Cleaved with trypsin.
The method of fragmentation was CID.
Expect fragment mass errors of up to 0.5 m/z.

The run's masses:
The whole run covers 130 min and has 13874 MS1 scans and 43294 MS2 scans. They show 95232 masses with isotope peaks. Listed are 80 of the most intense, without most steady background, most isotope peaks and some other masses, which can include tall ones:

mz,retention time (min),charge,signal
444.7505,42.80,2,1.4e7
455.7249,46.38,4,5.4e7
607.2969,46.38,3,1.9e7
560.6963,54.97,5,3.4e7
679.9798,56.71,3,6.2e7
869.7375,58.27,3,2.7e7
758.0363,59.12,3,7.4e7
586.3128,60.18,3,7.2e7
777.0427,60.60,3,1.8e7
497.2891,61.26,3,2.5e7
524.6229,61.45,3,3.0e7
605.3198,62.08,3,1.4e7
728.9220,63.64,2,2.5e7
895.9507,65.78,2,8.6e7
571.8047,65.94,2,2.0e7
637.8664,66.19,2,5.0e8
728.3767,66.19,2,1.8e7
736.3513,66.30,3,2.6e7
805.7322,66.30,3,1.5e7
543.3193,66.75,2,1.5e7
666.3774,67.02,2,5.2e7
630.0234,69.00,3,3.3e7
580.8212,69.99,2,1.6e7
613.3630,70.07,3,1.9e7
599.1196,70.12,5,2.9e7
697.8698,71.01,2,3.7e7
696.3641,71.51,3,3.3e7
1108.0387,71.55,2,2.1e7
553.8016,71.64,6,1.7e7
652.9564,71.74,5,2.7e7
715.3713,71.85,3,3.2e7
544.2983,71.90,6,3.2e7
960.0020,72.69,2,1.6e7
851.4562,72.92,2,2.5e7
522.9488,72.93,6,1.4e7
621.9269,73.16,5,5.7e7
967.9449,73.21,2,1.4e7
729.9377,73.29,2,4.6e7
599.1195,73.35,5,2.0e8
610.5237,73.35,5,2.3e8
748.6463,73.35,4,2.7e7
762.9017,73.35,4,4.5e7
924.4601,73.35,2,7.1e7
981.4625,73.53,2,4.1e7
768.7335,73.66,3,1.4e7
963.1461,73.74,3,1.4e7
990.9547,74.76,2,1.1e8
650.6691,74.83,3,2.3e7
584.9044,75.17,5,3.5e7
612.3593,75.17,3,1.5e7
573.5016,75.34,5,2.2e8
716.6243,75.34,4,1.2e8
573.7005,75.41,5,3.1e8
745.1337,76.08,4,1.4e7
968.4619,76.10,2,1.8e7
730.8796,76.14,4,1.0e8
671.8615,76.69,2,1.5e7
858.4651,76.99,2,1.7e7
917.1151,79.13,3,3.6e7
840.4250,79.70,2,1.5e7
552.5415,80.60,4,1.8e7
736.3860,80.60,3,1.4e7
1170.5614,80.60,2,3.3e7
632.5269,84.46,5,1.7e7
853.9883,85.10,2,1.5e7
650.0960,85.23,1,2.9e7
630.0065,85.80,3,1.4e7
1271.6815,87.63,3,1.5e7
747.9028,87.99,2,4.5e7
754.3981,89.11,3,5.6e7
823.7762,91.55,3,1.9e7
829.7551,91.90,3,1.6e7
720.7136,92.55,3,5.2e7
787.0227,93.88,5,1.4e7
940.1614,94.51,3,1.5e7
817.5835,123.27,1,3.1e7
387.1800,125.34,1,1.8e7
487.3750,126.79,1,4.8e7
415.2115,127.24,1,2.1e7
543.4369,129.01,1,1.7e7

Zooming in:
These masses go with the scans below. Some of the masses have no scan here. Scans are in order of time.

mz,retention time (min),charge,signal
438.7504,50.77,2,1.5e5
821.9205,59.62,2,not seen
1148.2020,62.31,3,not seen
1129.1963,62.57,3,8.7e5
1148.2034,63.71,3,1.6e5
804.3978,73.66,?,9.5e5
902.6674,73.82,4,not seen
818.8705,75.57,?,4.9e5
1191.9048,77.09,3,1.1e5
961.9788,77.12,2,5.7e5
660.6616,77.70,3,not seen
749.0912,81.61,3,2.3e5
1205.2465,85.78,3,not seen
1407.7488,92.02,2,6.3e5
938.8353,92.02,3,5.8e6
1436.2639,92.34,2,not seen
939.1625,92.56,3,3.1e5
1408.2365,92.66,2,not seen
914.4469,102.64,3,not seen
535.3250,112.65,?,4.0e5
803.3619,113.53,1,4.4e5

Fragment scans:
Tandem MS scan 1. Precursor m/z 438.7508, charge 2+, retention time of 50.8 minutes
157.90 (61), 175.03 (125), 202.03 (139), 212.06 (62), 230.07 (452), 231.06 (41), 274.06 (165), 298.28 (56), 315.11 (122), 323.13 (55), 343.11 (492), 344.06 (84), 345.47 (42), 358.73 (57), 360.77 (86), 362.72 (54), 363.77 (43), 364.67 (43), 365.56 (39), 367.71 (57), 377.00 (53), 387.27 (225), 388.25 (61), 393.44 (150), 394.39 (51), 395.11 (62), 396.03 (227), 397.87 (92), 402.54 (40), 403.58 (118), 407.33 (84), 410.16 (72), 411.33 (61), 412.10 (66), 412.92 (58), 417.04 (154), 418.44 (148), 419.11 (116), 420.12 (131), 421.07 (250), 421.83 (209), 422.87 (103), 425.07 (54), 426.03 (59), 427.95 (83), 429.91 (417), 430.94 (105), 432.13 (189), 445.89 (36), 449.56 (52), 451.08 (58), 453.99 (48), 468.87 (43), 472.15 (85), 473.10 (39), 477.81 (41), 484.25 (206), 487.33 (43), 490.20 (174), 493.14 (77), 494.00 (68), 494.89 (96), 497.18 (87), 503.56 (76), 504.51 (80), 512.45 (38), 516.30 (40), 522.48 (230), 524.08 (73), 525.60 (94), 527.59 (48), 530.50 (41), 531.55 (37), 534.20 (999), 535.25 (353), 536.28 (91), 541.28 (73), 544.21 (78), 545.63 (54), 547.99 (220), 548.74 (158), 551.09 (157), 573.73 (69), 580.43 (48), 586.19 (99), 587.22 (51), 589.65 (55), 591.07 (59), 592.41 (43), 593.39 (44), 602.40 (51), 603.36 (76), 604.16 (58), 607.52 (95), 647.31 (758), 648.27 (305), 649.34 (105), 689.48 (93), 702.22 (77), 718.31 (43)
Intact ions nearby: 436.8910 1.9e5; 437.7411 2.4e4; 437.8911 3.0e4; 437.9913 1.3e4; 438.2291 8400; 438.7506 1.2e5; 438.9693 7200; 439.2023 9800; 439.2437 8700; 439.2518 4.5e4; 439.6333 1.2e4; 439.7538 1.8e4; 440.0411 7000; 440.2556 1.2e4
Candidate: LDFNLVR
Reliability: about even
Competing matches: GTAYPLVR (less likely)
Assigned peaks under the best match:
175.03,y1
274.06,y2
387.27,y3
648.27,y5
490.20,b4
702.22,b6
484.25,y4-17
472.15,b4-18
586.19,b5-17
429.91,precursor-18^2+
388.25,y3 13C
649.34,y5 13C

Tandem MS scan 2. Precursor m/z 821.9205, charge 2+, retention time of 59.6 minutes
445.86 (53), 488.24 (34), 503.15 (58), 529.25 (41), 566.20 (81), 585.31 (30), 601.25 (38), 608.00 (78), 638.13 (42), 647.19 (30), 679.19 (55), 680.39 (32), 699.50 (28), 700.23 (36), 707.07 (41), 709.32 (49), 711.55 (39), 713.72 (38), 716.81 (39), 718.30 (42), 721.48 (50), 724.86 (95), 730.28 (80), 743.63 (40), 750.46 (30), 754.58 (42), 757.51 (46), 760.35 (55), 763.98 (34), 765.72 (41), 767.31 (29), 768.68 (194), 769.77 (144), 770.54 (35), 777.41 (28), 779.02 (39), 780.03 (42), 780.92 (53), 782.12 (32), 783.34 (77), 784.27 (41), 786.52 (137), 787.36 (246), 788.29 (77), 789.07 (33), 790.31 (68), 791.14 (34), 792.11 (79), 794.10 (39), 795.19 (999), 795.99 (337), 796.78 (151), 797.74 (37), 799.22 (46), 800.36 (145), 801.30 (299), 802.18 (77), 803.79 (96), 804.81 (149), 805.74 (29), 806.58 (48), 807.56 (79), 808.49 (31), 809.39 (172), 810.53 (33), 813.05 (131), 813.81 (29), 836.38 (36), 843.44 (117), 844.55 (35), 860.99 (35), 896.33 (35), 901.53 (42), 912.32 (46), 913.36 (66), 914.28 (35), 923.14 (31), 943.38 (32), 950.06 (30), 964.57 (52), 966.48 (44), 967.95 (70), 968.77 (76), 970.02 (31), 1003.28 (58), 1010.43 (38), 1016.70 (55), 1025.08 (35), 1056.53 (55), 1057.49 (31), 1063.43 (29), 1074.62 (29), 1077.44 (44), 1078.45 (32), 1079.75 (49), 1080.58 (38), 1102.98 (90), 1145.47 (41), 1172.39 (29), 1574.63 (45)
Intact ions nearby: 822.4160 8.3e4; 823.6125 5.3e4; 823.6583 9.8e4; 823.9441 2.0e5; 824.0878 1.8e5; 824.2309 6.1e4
Candidate: [-17.0265]-QGFLHLQQQQTFGK
Reliability: highly likely
Assigned peaks:
836.38,y7
964.57,y8
566.20,b5
807.56,b7
1063.43,b9
790.31,b7-17
813.05,precursor-18^2+
791.14,b7-17 13C
808.49,b7 13C

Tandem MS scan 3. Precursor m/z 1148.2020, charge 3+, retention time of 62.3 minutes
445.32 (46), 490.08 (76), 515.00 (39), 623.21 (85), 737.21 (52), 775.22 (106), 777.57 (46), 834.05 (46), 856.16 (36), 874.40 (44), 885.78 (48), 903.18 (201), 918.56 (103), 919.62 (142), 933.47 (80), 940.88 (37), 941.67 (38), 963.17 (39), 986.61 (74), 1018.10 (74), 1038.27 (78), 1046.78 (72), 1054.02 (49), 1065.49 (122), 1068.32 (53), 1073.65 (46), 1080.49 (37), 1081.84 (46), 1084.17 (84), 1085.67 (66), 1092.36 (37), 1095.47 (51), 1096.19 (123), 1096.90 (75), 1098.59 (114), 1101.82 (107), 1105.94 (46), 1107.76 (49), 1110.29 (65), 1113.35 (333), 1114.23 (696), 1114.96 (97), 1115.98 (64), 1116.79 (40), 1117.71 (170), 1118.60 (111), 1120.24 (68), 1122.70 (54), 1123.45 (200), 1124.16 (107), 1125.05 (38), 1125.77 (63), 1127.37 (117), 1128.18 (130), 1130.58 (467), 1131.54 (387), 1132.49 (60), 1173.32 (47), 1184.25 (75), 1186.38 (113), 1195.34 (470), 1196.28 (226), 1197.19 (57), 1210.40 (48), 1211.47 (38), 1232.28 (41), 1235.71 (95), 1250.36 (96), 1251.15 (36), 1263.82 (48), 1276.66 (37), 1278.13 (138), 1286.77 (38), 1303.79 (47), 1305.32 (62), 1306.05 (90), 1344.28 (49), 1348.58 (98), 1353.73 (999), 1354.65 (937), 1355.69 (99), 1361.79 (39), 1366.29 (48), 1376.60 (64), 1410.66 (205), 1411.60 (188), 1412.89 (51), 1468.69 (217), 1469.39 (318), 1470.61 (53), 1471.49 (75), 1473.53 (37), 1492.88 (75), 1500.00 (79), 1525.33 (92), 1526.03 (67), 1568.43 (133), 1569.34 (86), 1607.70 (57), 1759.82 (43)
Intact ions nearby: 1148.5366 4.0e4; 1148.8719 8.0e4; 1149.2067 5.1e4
Candidate: C[+57.0215]FSIDNPGYEPEVVAVH[+57.0215]PGGDTVAVGGTDGNVR
Reliability: less likely
Assigned peaks:
445.32,y4
775.22,y8
918.56,y19^2+
1130.58,y23^2+
1195.34,y24^2+
1305.32,y26^2+
1353.73,y27^2+
903.18,y27^3+
1410.66,y28^2+
1468.69,y29^2+
1568.43,y31^2+
623.21,b5
737.21,b6
1607.70,b14
986.61,b17^2+
1186.38,y24-18^2+
1759.82,b16-18

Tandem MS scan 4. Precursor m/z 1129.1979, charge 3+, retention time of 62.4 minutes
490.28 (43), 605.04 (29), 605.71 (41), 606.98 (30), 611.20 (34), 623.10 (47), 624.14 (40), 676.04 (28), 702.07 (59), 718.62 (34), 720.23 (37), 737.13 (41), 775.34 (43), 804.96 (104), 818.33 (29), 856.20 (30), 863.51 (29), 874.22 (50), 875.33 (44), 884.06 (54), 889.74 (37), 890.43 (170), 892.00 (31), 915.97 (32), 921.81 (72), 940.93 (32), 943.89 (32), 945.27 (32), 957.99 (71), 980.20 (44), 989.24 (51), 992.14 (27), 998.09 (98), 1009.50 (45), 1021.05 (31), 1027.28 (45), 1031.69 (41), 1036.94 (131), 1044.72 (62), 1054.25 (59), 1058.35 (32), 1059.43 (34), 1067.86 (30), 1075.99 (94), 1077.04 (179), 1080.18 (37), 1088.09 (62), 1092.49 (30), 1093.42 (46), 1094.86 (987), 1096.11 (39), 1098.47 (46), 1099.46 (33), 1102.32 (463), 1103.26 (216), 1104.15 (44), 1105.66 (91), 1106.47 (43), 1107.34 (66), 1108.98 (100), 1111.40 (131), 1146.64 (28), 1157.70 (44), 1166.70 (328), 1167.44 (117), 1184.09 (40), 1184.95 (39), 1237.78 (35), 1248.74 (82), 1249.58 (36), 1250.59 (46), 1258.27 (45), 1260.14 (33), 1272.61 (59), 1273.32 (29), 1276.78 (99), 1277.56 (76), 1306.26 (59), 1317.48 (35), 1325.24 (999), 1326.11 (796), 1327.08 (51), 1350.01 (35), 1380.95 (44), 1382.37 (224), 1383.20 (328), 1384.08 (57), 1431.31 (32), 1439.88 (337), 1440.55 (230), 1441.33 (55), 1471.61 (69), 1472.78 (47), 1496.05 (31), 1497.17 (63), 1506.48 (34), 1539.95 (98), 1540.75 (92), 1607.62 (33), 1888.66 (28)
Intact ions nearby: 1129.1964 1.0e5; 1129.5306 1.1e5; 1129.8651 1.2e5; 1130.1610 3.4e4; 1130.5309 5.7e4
Candidate: C[+57.0215]FSIDNPGYEPEVVAVHPGGDTVAVGGTDGNVR
Reliability: almost certain
Assigned peaks:
775.34,y8
804.96,y17^2+
890.43,y19^2+
989.24,y21^2+
1102.32,y23^2+
1166.70,y24^2+
1276.78,y26^2+
1325.24,y27^2+
1382.37,y28^2+
1439.88,y29^2+
1539.95,y31^2+
1075.99,y32^3+
623.10,b5
1607.62,b14
957.99,b17^2+
1306.26,b25^2+
490.28,b4-18
720.23,b6-17

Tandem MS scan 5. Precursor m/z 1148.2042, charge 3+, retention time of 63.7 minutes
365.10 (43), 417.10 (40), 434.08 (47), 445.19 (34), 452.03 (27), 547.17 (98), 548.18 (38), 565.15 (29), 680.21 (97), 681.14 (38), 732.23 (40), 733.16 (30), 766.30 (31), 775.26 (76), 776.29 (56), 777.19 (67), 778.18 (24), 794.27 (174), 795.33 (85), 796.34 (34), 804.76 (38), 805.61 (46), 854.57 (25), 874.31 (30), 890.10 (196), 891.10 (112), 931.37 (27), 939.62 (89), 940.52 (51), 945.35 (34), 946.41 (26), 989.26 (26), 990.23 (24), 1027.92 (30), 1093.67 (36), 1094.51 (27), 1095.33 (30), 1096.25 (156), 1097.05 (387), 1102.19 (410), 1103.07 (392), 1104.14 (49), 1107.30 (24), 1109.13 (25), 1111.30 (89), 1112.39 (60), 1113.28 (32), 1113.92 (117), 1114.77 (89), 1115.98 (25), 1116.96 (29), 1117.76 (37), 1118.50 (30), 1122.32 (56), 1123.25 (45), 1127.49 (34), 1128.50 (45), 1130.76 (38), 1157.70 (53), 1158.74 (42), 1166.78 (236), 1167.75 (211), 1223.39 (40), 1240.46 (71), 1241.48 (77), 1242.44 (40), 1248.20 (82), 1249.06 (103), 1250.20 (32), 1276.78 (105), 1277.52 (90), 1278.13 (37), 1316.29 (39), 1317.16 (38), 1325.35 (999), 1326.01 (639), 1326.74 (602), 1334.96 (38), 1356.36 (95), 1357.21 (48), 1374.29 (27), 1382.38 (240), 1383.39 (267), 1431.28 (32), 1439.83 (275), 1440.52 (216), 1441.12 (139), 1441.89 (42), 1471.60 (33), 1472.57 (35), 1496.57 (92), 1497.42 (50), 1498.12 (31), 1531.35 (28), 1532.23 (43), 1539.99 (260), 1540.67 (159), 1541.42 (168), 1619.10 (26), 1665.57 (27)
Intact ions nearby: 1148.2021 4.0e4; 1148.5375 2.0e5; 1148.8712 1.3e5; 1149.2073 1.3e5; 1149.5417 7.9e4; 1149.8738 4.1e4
Against scan 4, this peptide measures about 57.02 Da heavier. The peaks in common include that scan's y19^2+, y23^2+, y24^2+, y26^2+, y27^2+, y28^2+, y29^2+ and y31^2+. Shifted by that mass: that scan's b5 to 680.21.
Candidate: [+57.0215]-C[+57.0215]FSIDNPGYEPEVVAVHPGGDTVAVGGTDGNVR
Reliability: more likely than not
Assigned peaks:
445.19,y4
775.26,y8
945.35,y10
1471.60,y16
854.57,y18^2+
890.10,y19^2+
939.62,y20^2+
1102.19,y23^2+
1166.78,y24^2+
1248.20,y25^2+
1276.78,y26^2+
1325.35,y27^2+
1382.38,y28^2+
1439.83,y29^2+
1496.57,y30^2+
1539.99,y31^2+
365.10,b2
452.03,b3
565.15,b4
680.21,b5
794.27,b6
1111.30,b9
1240.46,b10
1127.49,y12-18
1128.50,y12-17
434.08,b3-18
547.17,b4-18
777.19,b6-17
1223.39,b10-17
1326.01,b25-18^2+ or b25-17^2+
548.18,b4-18 13C
681.14,b5 13C
778.18,b6-17 13C
795.33,b6 13C
1112.39,b9 13C
1472.57,y16 13C

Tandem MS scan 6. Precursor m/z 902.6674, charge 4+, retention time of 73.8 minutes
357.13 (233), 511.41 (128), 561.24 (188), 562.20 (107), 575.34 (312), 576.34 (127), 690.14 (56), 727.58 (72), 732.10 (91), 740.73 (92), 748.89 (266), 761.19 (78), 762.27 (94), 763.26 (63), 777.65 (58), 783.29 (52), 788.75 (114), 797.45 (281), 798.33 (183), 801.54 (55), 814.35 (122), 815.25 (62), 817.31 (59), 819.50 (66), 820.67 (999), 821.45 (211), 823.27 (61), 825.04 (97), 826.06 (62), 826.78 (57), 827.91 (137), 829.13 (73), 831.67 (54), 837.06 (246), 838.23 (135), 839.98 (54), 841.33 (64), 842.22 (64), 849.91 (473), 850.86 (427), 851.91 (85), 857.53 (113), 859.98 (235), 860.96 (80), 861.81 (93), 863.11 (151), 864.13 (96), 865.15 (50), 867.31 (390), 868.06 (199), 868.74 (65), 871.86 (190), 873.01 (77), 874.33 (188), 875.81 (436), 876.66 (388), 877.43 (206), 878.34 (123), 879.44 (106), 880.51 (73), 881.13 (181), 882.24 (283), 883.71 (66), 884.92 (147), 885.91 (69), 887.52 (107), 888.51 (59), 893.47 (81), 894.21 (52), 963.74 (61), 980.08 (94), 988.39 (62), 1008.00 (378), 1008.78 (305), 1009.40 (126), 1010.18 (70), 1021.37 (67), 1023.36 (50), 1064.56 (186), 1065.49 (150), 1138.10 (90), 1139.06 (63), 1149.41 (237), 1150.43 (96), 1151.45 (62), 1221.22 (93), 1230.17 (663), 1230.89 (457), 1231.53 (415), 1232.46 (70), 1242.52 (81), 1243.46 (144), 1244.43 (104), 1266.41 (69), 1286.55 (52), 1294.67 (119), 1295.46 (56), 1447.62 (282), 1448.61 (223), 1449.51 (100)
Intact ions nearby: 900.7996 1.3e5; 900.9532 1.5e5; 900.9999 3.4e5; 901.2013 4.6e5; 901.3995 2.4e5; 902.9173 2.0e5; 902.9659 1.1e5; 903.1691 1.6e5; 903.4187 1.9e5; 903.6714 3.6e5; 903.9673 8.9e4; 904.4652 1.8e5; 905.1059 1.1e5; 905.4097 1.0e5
Candidate: FRC[+57.0215]PEALFQPSFLGM[+15.9949]ESC[+57.0215]GIH[+57.0215]ETTFNSIMK
Reliability: less likely
Competing matches: FRC[+57.0215]PEALFQPSFLGM[+15.9949]ESC[+57.0215]GIHETTFNSIM[+57.0215]K (less likely); FRC[+57.0215]PEALFQPSFLGM[+15.9949]ESC[+57.0215]GIHE[+57.0215]TTFNSIMK (less likely)
Assigned peaks under the best match:
1064.56,y18^2+
1138.10,y19^2+
1230.17,y21^2+
820.67,y21^3+
561.24,b4
761.19,b6
874.33,b7
1021.37,b8
511.41,b8^2+
1149.41,b9
575.34,b9^2+
797.45,b13^2+
1150.43,b9 13C

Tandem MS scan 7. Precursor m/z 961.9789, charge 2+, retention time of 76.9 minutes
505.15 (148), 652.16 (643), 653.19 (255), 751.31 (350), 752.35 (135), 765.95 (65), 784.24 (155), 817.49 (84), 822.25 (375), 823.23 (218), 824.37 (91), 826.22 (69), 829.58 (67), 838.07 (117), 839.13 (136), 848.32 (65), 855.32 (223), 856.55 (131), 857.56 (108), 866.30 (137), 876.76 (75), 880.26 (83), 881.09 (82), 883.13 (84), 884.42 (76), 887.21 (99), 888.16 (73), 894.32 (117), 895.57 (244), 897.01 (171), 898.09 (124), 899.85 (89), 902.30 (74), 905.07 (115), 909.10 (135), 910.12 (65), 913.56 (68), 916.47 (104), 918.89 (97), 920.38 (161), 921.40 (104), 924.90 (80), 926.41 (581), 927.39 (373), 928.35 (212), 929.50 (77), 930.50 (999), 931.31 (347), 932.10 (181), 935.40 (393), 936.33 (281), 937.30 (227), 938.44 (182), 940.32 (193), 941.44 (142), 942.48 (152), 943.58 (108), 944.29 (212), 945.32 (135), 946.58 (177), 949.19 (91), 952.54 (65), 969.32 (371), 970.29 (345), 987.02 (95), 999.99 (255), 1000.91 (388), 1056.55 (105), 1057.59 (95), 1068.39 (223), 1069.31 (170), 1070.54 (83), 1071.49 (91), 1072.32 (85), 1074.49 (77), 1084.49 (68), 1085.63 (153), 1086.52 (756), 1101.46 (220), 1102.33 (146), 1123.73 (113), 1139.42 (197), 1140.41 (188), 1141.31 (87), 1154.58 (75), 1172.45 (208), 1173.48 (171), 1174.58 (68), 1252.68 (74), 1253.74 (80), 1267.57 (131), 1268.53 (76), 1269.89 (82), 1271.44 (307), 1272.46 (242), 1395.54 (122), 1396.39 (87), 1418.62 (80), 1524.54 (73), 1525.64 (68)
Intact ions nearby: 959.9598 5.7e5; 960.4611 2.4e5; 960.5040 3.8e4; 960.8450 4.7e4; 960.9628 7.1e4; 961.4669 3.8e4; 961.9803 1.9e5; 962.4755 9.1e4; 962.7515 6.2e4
Candidate: VADIEQQAVFAVFDENK
Reliability: almost certain
Assigned peaks:
505.15,y4
652.16,y5
751.31,y6
822.25,y7
969.32,y8
1068.39,y9
1139.42,y10
1267.57,y11
1395.54,y12
1524.54,y13
876.76,y15^2+
784.24,b7
855.32,b8
1101.46,b10
1172.45,b11
1271.44,b12
1418.62,b13
1084.49,b10-17
1154.58,b11-18
653.19,y5 13C
752.35,y6 13C
823.23,y7 13C
1069.31,y9 13C
1102.33,b10 13C
1173.48,b11 13C
1268.53,y11 13C
1272.46,b12 13C
1396.39,y12 13C
1525.64,y13 13C

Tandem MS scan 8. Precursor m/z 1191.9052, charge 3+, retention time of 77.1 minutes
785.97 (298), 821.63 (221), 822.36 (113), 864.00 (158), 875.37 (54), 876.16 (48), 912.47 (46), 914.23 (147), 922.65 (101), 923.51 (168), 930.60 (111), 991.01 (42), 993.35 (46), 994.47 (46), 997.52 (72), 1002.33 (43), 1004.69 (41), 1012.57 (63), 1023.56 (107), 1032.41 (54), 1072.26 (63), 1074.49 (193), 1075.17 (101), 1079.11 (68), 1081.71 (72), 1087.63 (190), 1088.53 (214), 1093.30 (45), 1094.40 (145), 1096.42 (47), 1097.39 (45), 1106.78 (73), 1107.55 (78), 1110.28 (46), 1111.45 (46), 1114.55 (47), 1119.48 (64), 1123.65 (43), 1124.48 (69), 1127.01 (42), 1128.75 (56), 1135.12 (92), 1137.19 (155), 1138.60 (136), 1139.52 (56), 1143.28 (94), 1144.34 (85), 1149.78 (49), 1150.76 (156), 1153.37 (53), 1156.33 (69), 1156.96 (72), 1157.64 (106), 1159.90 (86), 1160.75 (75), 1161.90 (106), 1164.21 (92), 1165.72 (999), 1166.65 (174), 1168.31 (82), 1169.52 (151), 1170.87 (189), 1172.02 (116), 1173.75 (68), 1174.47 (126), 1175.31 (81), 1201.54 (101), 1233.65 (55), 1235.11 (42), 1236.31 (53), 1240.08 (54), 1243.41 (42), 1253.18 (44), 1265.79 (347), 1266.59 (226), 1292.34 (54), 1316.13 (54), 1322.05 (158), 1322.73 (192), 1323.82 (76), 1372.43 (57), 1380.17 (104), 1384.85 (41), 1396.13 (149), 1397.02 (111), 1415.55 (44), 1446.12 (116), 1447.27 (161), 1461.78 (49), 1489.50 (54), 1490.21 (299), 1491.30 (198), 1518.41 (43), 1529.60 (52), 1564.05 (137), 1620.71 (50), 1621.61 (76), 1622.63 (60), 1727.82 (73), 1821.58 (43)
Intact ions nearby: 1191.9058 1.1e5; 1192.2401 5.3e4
Candidate: FGQDFSTFLEAGVEM[+15.9949]AGQAPSQEDRAQVVSNLK via the M+1 peak
Reliability: highly likely
Assigned peaks:
785.97,y14^2+
821.63,y15^2+
914.23,y17^2+
1087.63,y20^2+
1137.19,y21^2+
1165.72,y22^2+
1201.54,y23^2+
1265.79,y24^2+
1322.05,y25^2+
1396.13,y26^2+
1446.12,y27^2+
1490.21,y28^2+
930.60,b8
1094.40,b21^2+
912.47,b8-18

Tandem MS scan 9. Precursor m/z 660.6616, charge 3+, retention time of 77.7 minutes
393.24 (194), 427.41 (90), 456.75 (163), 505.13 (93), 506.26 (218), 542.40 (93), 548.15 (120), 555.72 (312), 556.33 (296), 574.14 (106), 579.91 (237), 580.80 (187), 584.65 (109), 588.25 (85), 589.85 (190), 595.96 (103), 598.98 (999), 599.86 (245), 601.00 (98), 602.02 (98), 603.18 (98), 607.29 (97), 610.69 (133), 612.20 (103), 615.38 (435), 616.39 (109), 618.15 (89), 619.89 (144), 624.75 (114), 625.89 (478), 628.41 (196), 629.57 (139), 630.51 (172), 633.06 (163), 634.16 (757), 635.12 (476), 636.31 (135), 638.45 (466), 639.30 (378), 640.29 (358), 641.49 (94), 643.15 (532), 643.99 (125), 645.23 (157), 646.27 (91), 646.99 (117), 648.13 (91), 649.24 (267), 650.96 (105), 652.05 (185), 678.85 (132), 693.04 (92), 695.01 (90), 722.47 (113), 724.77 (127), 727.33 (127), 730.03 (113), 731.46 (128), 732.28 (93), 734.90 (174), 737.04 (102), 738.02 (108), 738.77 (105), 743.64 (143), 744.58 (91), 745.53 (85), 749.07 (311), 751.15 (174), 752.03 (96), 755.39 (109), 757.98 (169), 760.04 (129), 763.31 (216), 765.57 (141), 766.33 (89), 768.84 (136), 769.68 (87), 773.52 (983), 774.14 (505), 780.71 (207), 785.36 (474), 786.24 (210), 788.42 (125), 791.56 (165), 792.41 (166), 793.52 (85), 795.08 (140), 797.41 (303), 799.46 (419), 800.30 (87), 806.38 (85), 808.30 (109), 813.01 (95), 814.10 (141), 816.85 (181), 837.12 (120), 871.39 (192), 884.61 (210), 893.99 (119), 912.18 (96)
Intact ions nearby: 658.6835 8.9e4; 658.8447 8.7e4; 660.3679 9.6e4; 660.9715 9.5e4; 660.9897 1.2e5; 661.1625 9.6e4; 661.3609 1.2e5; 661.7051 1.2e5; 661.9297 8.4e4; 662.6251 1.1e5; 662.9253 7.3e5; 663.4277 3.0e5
Candidate: unidentified

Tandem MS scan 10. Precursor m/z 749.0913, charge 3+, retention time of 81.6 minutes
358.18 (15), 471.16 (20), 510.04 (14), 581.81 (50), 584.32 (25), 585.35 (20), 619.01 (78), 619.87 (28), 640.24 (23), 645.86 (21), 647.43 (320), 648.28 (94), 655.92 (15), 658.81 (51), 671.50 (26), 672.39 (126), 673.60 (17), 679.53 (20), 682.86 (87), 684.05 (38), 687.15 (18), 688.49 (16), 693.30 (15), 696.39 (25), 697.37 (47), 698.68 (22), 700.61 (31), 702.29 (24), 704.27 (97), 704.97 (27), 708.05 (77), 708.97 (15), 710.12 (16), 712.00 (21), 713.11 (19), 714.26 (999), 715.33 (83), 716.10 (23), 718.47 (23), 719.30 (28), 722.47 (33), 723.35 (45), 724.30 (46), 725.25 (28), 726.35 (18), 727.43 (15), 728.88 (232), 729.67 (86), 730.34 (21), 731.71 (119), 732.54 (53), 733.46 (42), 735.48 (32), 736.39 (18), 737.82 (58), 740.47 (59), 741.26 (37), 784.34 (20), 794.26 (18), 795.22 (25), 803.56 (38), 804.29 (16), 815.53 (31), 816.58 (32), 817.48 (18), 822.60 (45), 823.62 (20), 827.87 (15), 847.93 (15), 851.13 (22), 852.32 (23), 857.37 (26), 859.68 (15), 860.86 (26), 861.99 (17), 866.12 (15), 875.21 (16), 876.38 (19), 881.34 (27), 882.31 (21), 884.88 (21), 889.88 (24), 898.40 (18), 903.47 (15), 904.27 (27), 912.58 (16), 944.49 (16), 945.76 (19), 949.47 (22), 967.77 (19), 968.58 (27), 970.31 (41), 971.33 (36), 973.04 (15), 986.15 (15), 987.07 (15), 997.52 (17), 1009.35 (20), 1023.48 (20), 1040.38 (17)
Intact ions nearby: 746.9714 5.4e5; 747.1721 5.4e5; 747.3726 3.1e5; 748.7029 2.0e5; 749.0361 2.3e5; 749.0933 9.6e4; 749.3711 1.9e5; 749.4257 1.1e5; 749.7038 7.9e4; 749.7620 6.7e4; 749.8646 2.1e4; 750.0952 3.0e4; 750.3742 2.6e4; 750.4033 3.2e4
Candidate: YYLSLLQQPVQQSLLLGGPK
Reliability: highly likely
Assigned peaks:
584.32,y6
697.37,y7
682.86,y13^2+
640.24,b5
881.34,b7
731.71,b12^2+

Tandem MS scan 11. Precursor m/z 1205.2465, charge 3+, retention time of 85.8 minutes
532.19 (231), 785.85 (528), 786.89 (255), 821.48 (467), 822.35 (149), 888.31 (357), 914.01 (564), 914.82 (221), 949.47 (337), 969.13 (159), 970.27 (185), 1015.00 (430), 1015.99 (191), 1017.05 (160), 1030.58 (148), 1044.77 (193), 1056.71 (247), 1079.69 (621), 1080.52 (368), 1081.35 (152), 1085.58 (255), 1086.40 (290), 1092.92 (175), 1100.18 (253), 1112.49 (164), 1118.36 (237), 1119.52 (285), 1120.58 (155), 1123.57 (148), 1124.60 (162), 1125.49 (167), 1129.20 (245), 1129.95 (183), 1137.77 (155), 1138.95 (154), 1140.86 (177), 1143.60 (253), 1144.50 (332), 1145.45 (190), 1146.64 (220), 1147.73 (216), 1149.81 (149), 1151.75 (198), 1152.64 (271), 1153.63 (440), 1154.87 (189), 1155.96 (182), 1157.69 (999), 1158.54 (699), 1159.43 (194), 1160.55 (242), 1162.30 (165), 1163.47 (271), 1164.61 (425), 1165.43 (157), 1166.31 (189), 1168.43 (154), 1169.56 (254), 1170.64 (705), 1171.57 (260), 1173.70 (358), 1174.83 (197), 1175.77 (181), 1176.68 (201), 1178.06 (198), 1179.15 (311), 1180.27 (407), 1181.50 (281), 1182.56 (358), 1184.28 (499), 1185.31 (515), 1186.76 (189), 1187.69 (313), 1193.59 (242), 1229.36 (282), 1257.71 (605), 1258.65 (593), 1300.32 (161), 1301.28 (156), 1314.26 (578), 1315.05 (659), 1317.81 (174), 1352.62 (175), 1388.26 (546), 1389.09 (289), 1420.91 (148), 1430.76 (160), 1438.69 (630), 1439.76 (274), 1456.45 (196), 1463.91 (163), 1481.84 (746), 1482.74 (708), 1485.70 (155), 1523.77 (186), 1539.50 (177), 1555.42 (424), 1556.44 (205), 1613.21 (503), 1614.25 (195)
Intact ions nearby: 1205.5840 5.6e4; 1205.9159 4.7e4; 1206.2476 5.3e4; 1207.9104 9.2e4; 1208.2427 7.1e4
Candidate: [+57.0215]-FGQDFSTFLEAGVEMAGQAPSQEDRAQVVSNLK
Reliability: about even
Competing matches: FGQD[+57.0215]FSTFLEAGVEMAGQAPSQEDRAQVVSNLK (less likely)
Assigned peaks under the best match:
821.48,y15^2+
914.01,y17^2+
949.47,y18^2+
1015.00,y19^2+
1079.69,y20^2+
1129.20,y21^2+
1157.69,y22^2+
1257.71,y24^2+
1314.26,y25^2+
1481.84,y28^2+
1555.42,y29^2+
1613.21,y30^2+
1229.36,b10
1438.69,y27^2+ or b13-18

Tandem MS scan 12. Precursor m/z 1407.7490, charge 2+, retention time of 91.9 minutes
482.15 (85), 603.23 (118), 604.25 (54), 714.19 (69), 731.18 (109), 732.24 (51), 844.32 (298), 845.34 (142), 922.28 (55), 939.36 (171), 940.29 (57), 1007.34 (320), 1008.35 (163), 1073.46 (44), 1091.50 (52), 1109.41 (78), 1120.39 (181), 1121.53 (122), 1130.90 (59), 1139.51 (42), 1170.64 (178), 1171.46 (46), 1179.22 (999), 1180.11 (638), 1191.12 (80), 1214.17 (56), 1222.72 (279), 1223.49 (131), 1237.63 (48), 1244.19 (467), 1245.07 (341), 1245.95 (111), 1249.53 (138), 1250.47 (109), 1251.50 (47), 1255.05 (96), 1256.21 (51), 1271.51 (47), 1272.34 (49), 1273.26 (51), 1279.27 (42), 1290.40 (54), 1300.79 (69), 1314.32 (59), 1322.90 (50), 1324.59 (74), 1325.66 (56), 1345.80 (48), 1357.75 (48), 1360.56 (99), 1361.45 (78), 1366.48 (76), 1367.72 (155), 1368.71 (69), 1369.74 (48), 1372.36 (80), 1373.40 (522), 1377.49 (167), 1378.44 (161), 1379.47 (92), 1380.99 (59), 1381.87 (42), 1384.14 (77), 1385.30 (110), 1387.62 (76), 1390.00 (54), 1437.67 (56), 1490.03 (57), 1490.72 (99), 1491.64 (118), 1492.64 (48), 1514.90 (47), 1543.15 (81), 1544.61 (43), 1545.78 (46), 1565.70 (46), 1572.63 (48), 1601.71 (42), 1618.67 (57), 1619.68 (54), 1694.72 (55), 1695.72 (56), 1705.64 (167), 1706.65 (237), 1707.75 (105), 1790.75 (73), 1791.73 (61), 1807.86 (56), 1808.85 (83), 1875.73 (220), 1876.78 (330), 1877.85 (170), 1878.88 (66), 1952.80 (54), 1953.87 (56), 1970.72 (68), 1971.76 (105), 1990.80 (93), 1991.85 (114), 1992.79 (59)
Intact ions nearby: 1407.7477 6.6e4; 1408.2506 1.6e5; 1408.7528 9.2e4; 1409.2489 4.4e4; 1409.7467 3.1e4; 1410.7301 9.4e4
Candidate: LGSLSPGVLDGLSQLQELYLQNNDLK
Reliability: almost certain
Assigned peaks:
603.23,y5
731.18,y6
844.32,y7
1007.34,y8
1120.39,y9
1249.53,y10
1377.49,y11
1490.72,y12
1618.67,y13
1705.64,y14
1875.73,y16
1990.80,y17
1179.22,y21^2+
1222.72,y22^2+
939.36,b10
1109.41,b12
1324.59,b14
1437.67,b15
1565.70,b16
1694.72,b17
1807.86,b18
714.19,y6-17
1360.56,y11-17
1601.71,y13-17
922.28,b10-17
1091.50,b12-18
1790.75,b18-17
1952.80,b19-18
604.25,y5 13C
732.24,y6 13C
845.34,y7 13C
940.29,b10 13C
1008.35,y8 13C
1121.53,y9 13C
1250.47,y10 13C
1325.66,b14 13C
1361.45,y11-17 13C
1378.44,y11 13C
1619.68,y13 13C
1695.72,b17 13C
1791.73,b18-17 13C
1991.85,y17 13C

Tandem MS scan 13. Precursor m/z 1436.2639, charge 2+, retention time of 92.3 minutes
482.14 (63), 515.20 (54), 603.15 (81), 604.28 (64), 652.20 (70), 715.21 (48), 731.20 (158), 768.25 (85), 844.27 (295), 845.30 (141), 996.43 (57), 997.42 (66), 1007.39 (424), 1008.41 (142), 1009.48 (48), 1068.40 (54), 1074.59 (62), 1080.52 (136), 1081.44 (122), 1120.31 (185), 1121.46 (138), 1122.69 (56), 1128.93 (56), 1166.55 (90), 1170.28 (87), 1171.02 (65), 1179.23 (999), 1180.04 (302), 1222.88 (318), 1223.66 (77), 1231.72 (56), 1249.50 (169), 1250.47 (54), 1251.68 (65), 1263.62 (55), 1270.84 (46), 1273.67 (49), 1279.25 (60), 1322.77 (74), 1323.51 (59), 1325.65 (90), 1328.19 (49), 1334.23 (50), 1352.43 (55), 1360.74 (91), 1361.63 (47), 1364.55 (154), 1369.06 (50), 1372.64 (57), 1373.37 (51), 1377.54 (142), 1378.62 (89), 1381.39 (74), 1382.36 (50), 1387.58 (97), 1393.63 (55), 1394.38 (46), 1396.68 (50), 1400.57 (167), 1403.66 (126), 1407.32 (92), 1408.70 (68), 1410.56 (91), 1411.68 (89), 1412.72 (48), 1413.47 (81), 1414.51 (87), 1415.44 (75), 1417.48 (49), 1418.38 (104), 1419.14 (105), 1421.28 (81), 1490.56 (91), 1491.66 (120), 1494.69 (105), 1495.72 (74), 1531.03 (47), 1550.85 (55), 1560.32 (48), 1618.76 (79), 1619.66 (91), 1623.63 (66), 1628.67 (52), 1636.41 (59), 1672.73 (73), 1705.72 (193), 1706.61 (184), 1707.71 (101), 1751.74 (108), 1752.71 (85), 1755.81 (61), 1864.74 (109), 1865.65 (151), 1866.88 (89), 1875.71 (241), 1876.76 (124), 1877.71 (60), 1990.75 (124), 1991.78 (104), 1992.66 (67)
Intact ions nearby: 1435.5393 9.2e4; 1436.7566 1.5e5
Compared with scan 12, this peptide measures about 57.03 Da heavier. The peaks in common include scan 12's y11, y12, y13, y14, y16, y17, y21^2+ and y22^2+. Shifted by that mass: scan 12's b10 to 996.43, b12 to 1166.55, b15 to 1494.69, b17 to 1751.74, b18 to 1864.74.
Candidate: [+57.0215]-LGSLSPGVLDGLSQLQELYLQNNDLK
Reliability: more likely than not
Assigned peaks:
603.15,y5
731.20,y6
844.27,y7
1007.39,y8
1120.31,y9
1249.50,y10
1377.54,y11
1490.56,y12
1618.76,y13
1705.72,y14
1875.71,y16
1990.75,y17
1179.23,y21^2+
1222.88,y22^2+
1279.25,y23^2+
1322.77,y24^2+
515.20,b5
768.25,b8
996.43,b10
1166.55,b12
1494.69,b15
1751.74,b17
1864.74,b18
652.20,b7-17
1364.55,b14-17
845.30,y7 13C
1008.41,y8 13C
1121.46,y9 13C
1250.47,y10 13C
1378.62,y11 13C
1495.72,b15 13C
1619.66,y13 13C
1706.61,y14 13C
1752.71,b17 13C
1865.65,b18 13C
1876.76,y16 13C
1991.78,y17 13C

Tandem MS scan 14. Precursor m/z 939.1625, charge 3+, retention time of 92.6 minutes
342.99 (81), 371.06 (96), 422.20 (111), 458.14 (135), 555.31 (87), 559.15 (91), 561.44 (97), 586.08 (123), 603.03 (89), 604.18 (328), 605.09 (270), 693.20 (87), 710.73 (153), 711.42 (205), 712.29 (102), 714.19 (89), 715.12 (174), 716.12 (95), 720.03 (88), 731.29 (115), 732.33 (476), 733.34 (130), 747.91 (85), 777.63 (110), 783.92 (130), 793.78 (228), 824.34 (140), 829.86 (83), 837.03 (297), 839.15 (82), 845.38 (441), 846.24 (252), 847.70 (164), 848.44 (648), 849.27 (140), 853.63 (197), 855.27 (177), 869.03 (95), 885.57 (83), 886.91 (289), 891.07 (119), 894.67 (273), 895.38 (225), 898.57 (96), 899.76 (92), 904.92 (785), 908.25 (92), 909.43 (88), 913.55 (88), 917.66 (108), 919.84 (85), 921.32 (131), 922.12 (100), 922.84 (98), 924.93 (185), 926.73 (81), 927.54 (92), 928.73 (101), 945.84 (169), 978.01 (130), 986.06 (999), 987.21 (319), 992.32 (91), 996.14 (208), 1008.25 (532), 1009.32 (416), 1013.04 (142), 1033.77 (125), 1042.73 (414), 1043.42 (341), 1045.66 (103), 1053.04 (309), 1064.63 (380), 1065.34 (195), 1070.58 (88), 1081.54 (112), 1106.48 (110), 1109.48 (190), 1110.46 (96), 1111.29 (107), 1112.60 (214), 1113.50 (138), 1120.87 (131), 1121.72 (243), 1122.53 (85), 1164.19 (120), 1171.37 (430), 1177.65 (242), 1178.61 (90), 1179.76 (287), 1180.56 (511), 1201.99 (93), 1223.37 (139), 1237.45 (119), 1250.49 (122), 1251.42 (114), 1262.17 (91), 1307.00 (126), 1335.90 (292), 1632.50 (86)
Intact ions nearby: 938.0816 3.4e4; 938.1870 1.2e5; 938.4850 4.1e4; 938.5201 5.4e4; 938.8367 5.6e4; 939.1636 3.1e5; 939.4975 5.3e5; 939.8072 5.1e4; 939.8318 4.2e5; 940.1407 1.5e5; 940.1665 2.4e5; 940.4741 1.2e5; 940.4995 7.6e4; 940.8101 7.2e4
Candidate: LGSLSPGVLDGLSQLQELYLQN[+0.9840]NDLK
Reliability: about even
Competing matches: LGSLSPGVLDGLSQLQELYLQNN[+0.9840]DLK (less likely)
Assigned peaks under the best match:
604.18,y5
732.33,y6
845.38,y7
1008.25,y8
1121.72,y9
561.44,y9^2+
1250.49,y10
1053.04,y18^2+
1179.76,y21^2+
1223.37,y22^2+
371.06,b4
458.14,b5
555.31,b6
711.42,b8
824.34,b9
1109.48,b12
848.44,b17^2+
904.92,b18^2+
986.06,b19^2+
1042.73,b20^2+
1106.48,b21^2+
1164.19,b22^2+
712.29,b8 13C
733.34,y6 13C
846.24,y7 13C
1009.32,y8 13C
1110.46,b12 13C
1122.53,y9 13C
1251.42,y10 13C

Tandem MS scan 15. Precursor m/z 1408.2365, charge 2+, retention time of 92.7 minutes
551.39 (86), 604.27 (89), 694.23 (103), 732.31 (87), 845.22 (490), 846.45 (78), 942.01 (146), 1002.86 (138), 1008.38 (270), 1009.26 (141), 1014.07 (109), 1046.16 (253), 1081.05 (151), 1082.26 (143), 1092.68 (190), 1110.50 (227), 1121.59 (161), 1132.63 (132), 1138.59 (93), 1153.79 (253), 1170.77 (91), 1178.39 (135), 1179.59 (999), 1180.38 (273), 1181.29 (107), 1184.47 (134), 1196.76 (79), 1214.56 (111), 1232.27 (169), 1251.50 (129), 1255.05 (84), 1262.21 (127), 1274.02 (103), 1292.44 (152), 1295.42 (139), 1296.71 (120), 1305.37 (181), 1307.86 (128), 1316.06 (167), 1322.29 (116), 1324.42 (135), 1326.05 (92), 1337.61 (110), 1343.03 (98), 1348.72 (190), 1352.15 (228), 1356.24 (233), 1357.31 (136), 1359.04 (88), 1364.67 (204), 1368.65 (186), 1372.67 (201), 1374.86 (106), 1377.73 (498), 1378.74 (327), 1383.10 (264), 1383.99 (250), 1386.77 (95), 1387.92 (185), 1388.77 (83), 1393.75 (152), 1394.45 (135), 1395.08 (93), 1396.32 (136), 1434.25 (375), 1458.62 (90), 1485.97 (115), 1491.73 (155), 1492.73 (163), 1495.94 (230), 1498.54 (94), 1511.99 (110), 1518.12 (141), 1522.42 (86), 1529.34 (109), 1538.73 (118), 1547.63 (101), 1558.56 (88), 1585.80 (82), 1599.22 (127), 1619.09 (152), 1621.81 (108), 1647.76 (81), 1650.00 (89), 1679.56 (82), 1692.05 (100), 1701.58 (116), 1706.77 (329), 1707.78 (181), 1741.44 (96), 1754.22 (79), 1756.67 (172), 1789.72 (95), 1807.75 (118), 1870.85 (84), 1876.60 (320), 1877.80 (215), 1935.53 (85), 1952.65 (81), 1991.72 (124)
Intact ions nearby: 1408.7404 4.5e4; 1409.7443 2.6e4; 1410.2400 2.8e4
Candidate: LGSLSPGVLDGLSQLQELYLQNN[+0.9840]DLK
Reliability: about even
Competing matches: LGSLSPGVLDGLSQLQELYLQN[+0.9840]NDLK (about even); LGSLSPGVLDGLSQLQELYLQ[+0.9840]NNDLK (less likely)
Assigned peaks under the best match:
604.27,y5
732.31,y6
845.22,y7
1008.38,y8
1121.59,y9
1491.73,y12
1706.77,y14
1876.60,y16
1991.72,y17
1179.59,y21^2+
1196.76,b13
1324.42,b14
1807.75,b18
1009.26,y8 13C
1492.73,y12 13C
1707.78,y14 13C

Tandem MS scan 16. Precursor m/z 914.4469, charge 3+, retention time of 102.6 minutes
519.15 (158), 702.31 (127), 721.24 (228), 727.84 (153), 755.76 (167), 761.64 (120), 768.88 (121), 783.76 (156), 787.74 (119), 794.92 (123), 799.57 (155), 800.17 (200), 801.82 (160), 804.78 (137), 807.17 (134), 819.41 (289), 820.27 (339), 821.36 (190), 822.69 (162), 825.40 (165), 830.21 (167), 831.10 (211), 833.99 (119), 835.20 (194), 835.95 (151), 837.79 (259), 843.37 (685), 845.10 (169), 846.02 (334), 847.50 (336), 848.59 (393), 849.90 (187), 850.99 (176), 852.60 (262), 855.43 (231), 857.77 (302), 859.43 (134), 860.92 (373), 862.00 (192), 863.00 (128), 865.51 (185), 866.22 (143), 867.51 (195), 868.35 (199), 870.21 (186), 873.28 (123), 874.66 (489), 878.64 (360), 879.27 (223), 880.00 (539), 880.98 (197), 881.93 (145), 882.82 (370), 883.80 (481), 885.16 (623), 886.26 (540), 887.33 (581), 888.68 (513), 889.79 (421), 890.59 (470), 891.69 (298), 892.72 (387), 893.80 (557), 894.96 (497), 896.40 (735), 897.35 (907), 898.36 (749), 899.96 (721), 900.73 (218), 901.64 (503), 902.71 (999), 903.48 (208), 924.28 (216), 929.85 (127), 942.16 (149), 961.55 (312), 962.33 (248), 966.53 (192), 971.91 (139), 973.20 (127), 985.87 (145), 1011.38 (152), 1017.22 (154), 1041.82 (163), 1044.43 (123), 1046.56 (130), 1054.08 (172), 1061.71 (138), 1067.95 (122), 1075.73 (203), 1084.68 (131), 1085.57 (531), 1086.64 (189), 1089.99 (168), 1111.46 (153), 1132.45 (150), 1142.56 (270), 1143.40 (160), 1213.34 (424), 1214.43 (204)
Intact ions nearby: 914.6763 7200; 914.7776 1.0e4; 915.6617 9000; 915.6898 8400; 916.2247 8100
Candidate: [+57.0215]-IDSIVGLEEEAQSFAQFVTTGESAR
Reliability: less likely
Assigned peaks:
519.15,y5
721.24,y7
820.27,y8
1142.56,b10
961.55,b17^2+
1061.71,b19^2+
821.36,y8 13C
1143.40,b10 13C

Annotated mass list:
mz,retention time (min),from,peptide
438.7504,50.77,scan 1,LDFNLVR (only a guess)
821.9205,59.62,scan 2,[-17.0265]-QGFLHLQQQQTFGK
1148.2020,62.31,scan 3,C[+57.0215]FSIDNPGYEPEVVAVH[+57.0215]PGGDTVAVGGTDGNVR (only a guess)
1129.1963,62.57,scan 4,C[+57.0215]FSIDNPGYEPEVVAVHPGGDTVAVGGTDGNVR
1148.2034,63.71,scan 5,[+57.0215]-C[+57.0215]FSIDNPGYEPEVVAVHPGGDTVAVGGTDGNVR (uncertain)
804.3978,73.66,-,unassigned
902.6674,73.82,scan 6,FRC[+57.0215]PEALFQPSFLGM[+15.9949]ESC[+57.0215]GIH[+57.0215]ETTFNSIMK (only a guess)
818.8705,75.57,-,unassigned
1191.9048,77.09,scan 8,FGQDFSTFLEAGVEM[+15.9949]AGQAPSQEDRAQVVSNLK via the M+1 peak
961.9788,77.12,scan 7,VADIEQQAVFAVFDENK
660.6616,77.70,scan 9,unassigned
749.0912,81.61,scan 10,YYLSLLQQPVQQSLLLGGPK
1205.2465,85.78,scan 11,[+57.0215]-FGQDFSTFLEAGVEMAGQAPSQEDRAQVVSNLK (only a guess)
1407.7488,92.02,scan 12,LGSLSPGVLDGLSQLQELYLQNNDLK
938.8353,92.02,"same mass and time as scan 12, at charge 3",LGSLSPGVLDGLSQLQELYLQNNDLK
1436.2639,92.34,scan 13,[+57.0215]-LGSLSPGVLDGLSQLQELYLQNNDLK (uncertain)
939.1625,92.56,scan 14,LGSLSPGVLDGLSQLQELYLQN[+0.9840]NDLK (site uncertain)
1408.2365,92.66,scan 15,LGSLSPGVLDGLSQLQELYLQNN[+0.9840]DLK (site uncertain)
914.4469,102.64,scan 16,[+57.0215]-IDSIVGLEEEAQSFAQFVTTGESAR (only a guess)
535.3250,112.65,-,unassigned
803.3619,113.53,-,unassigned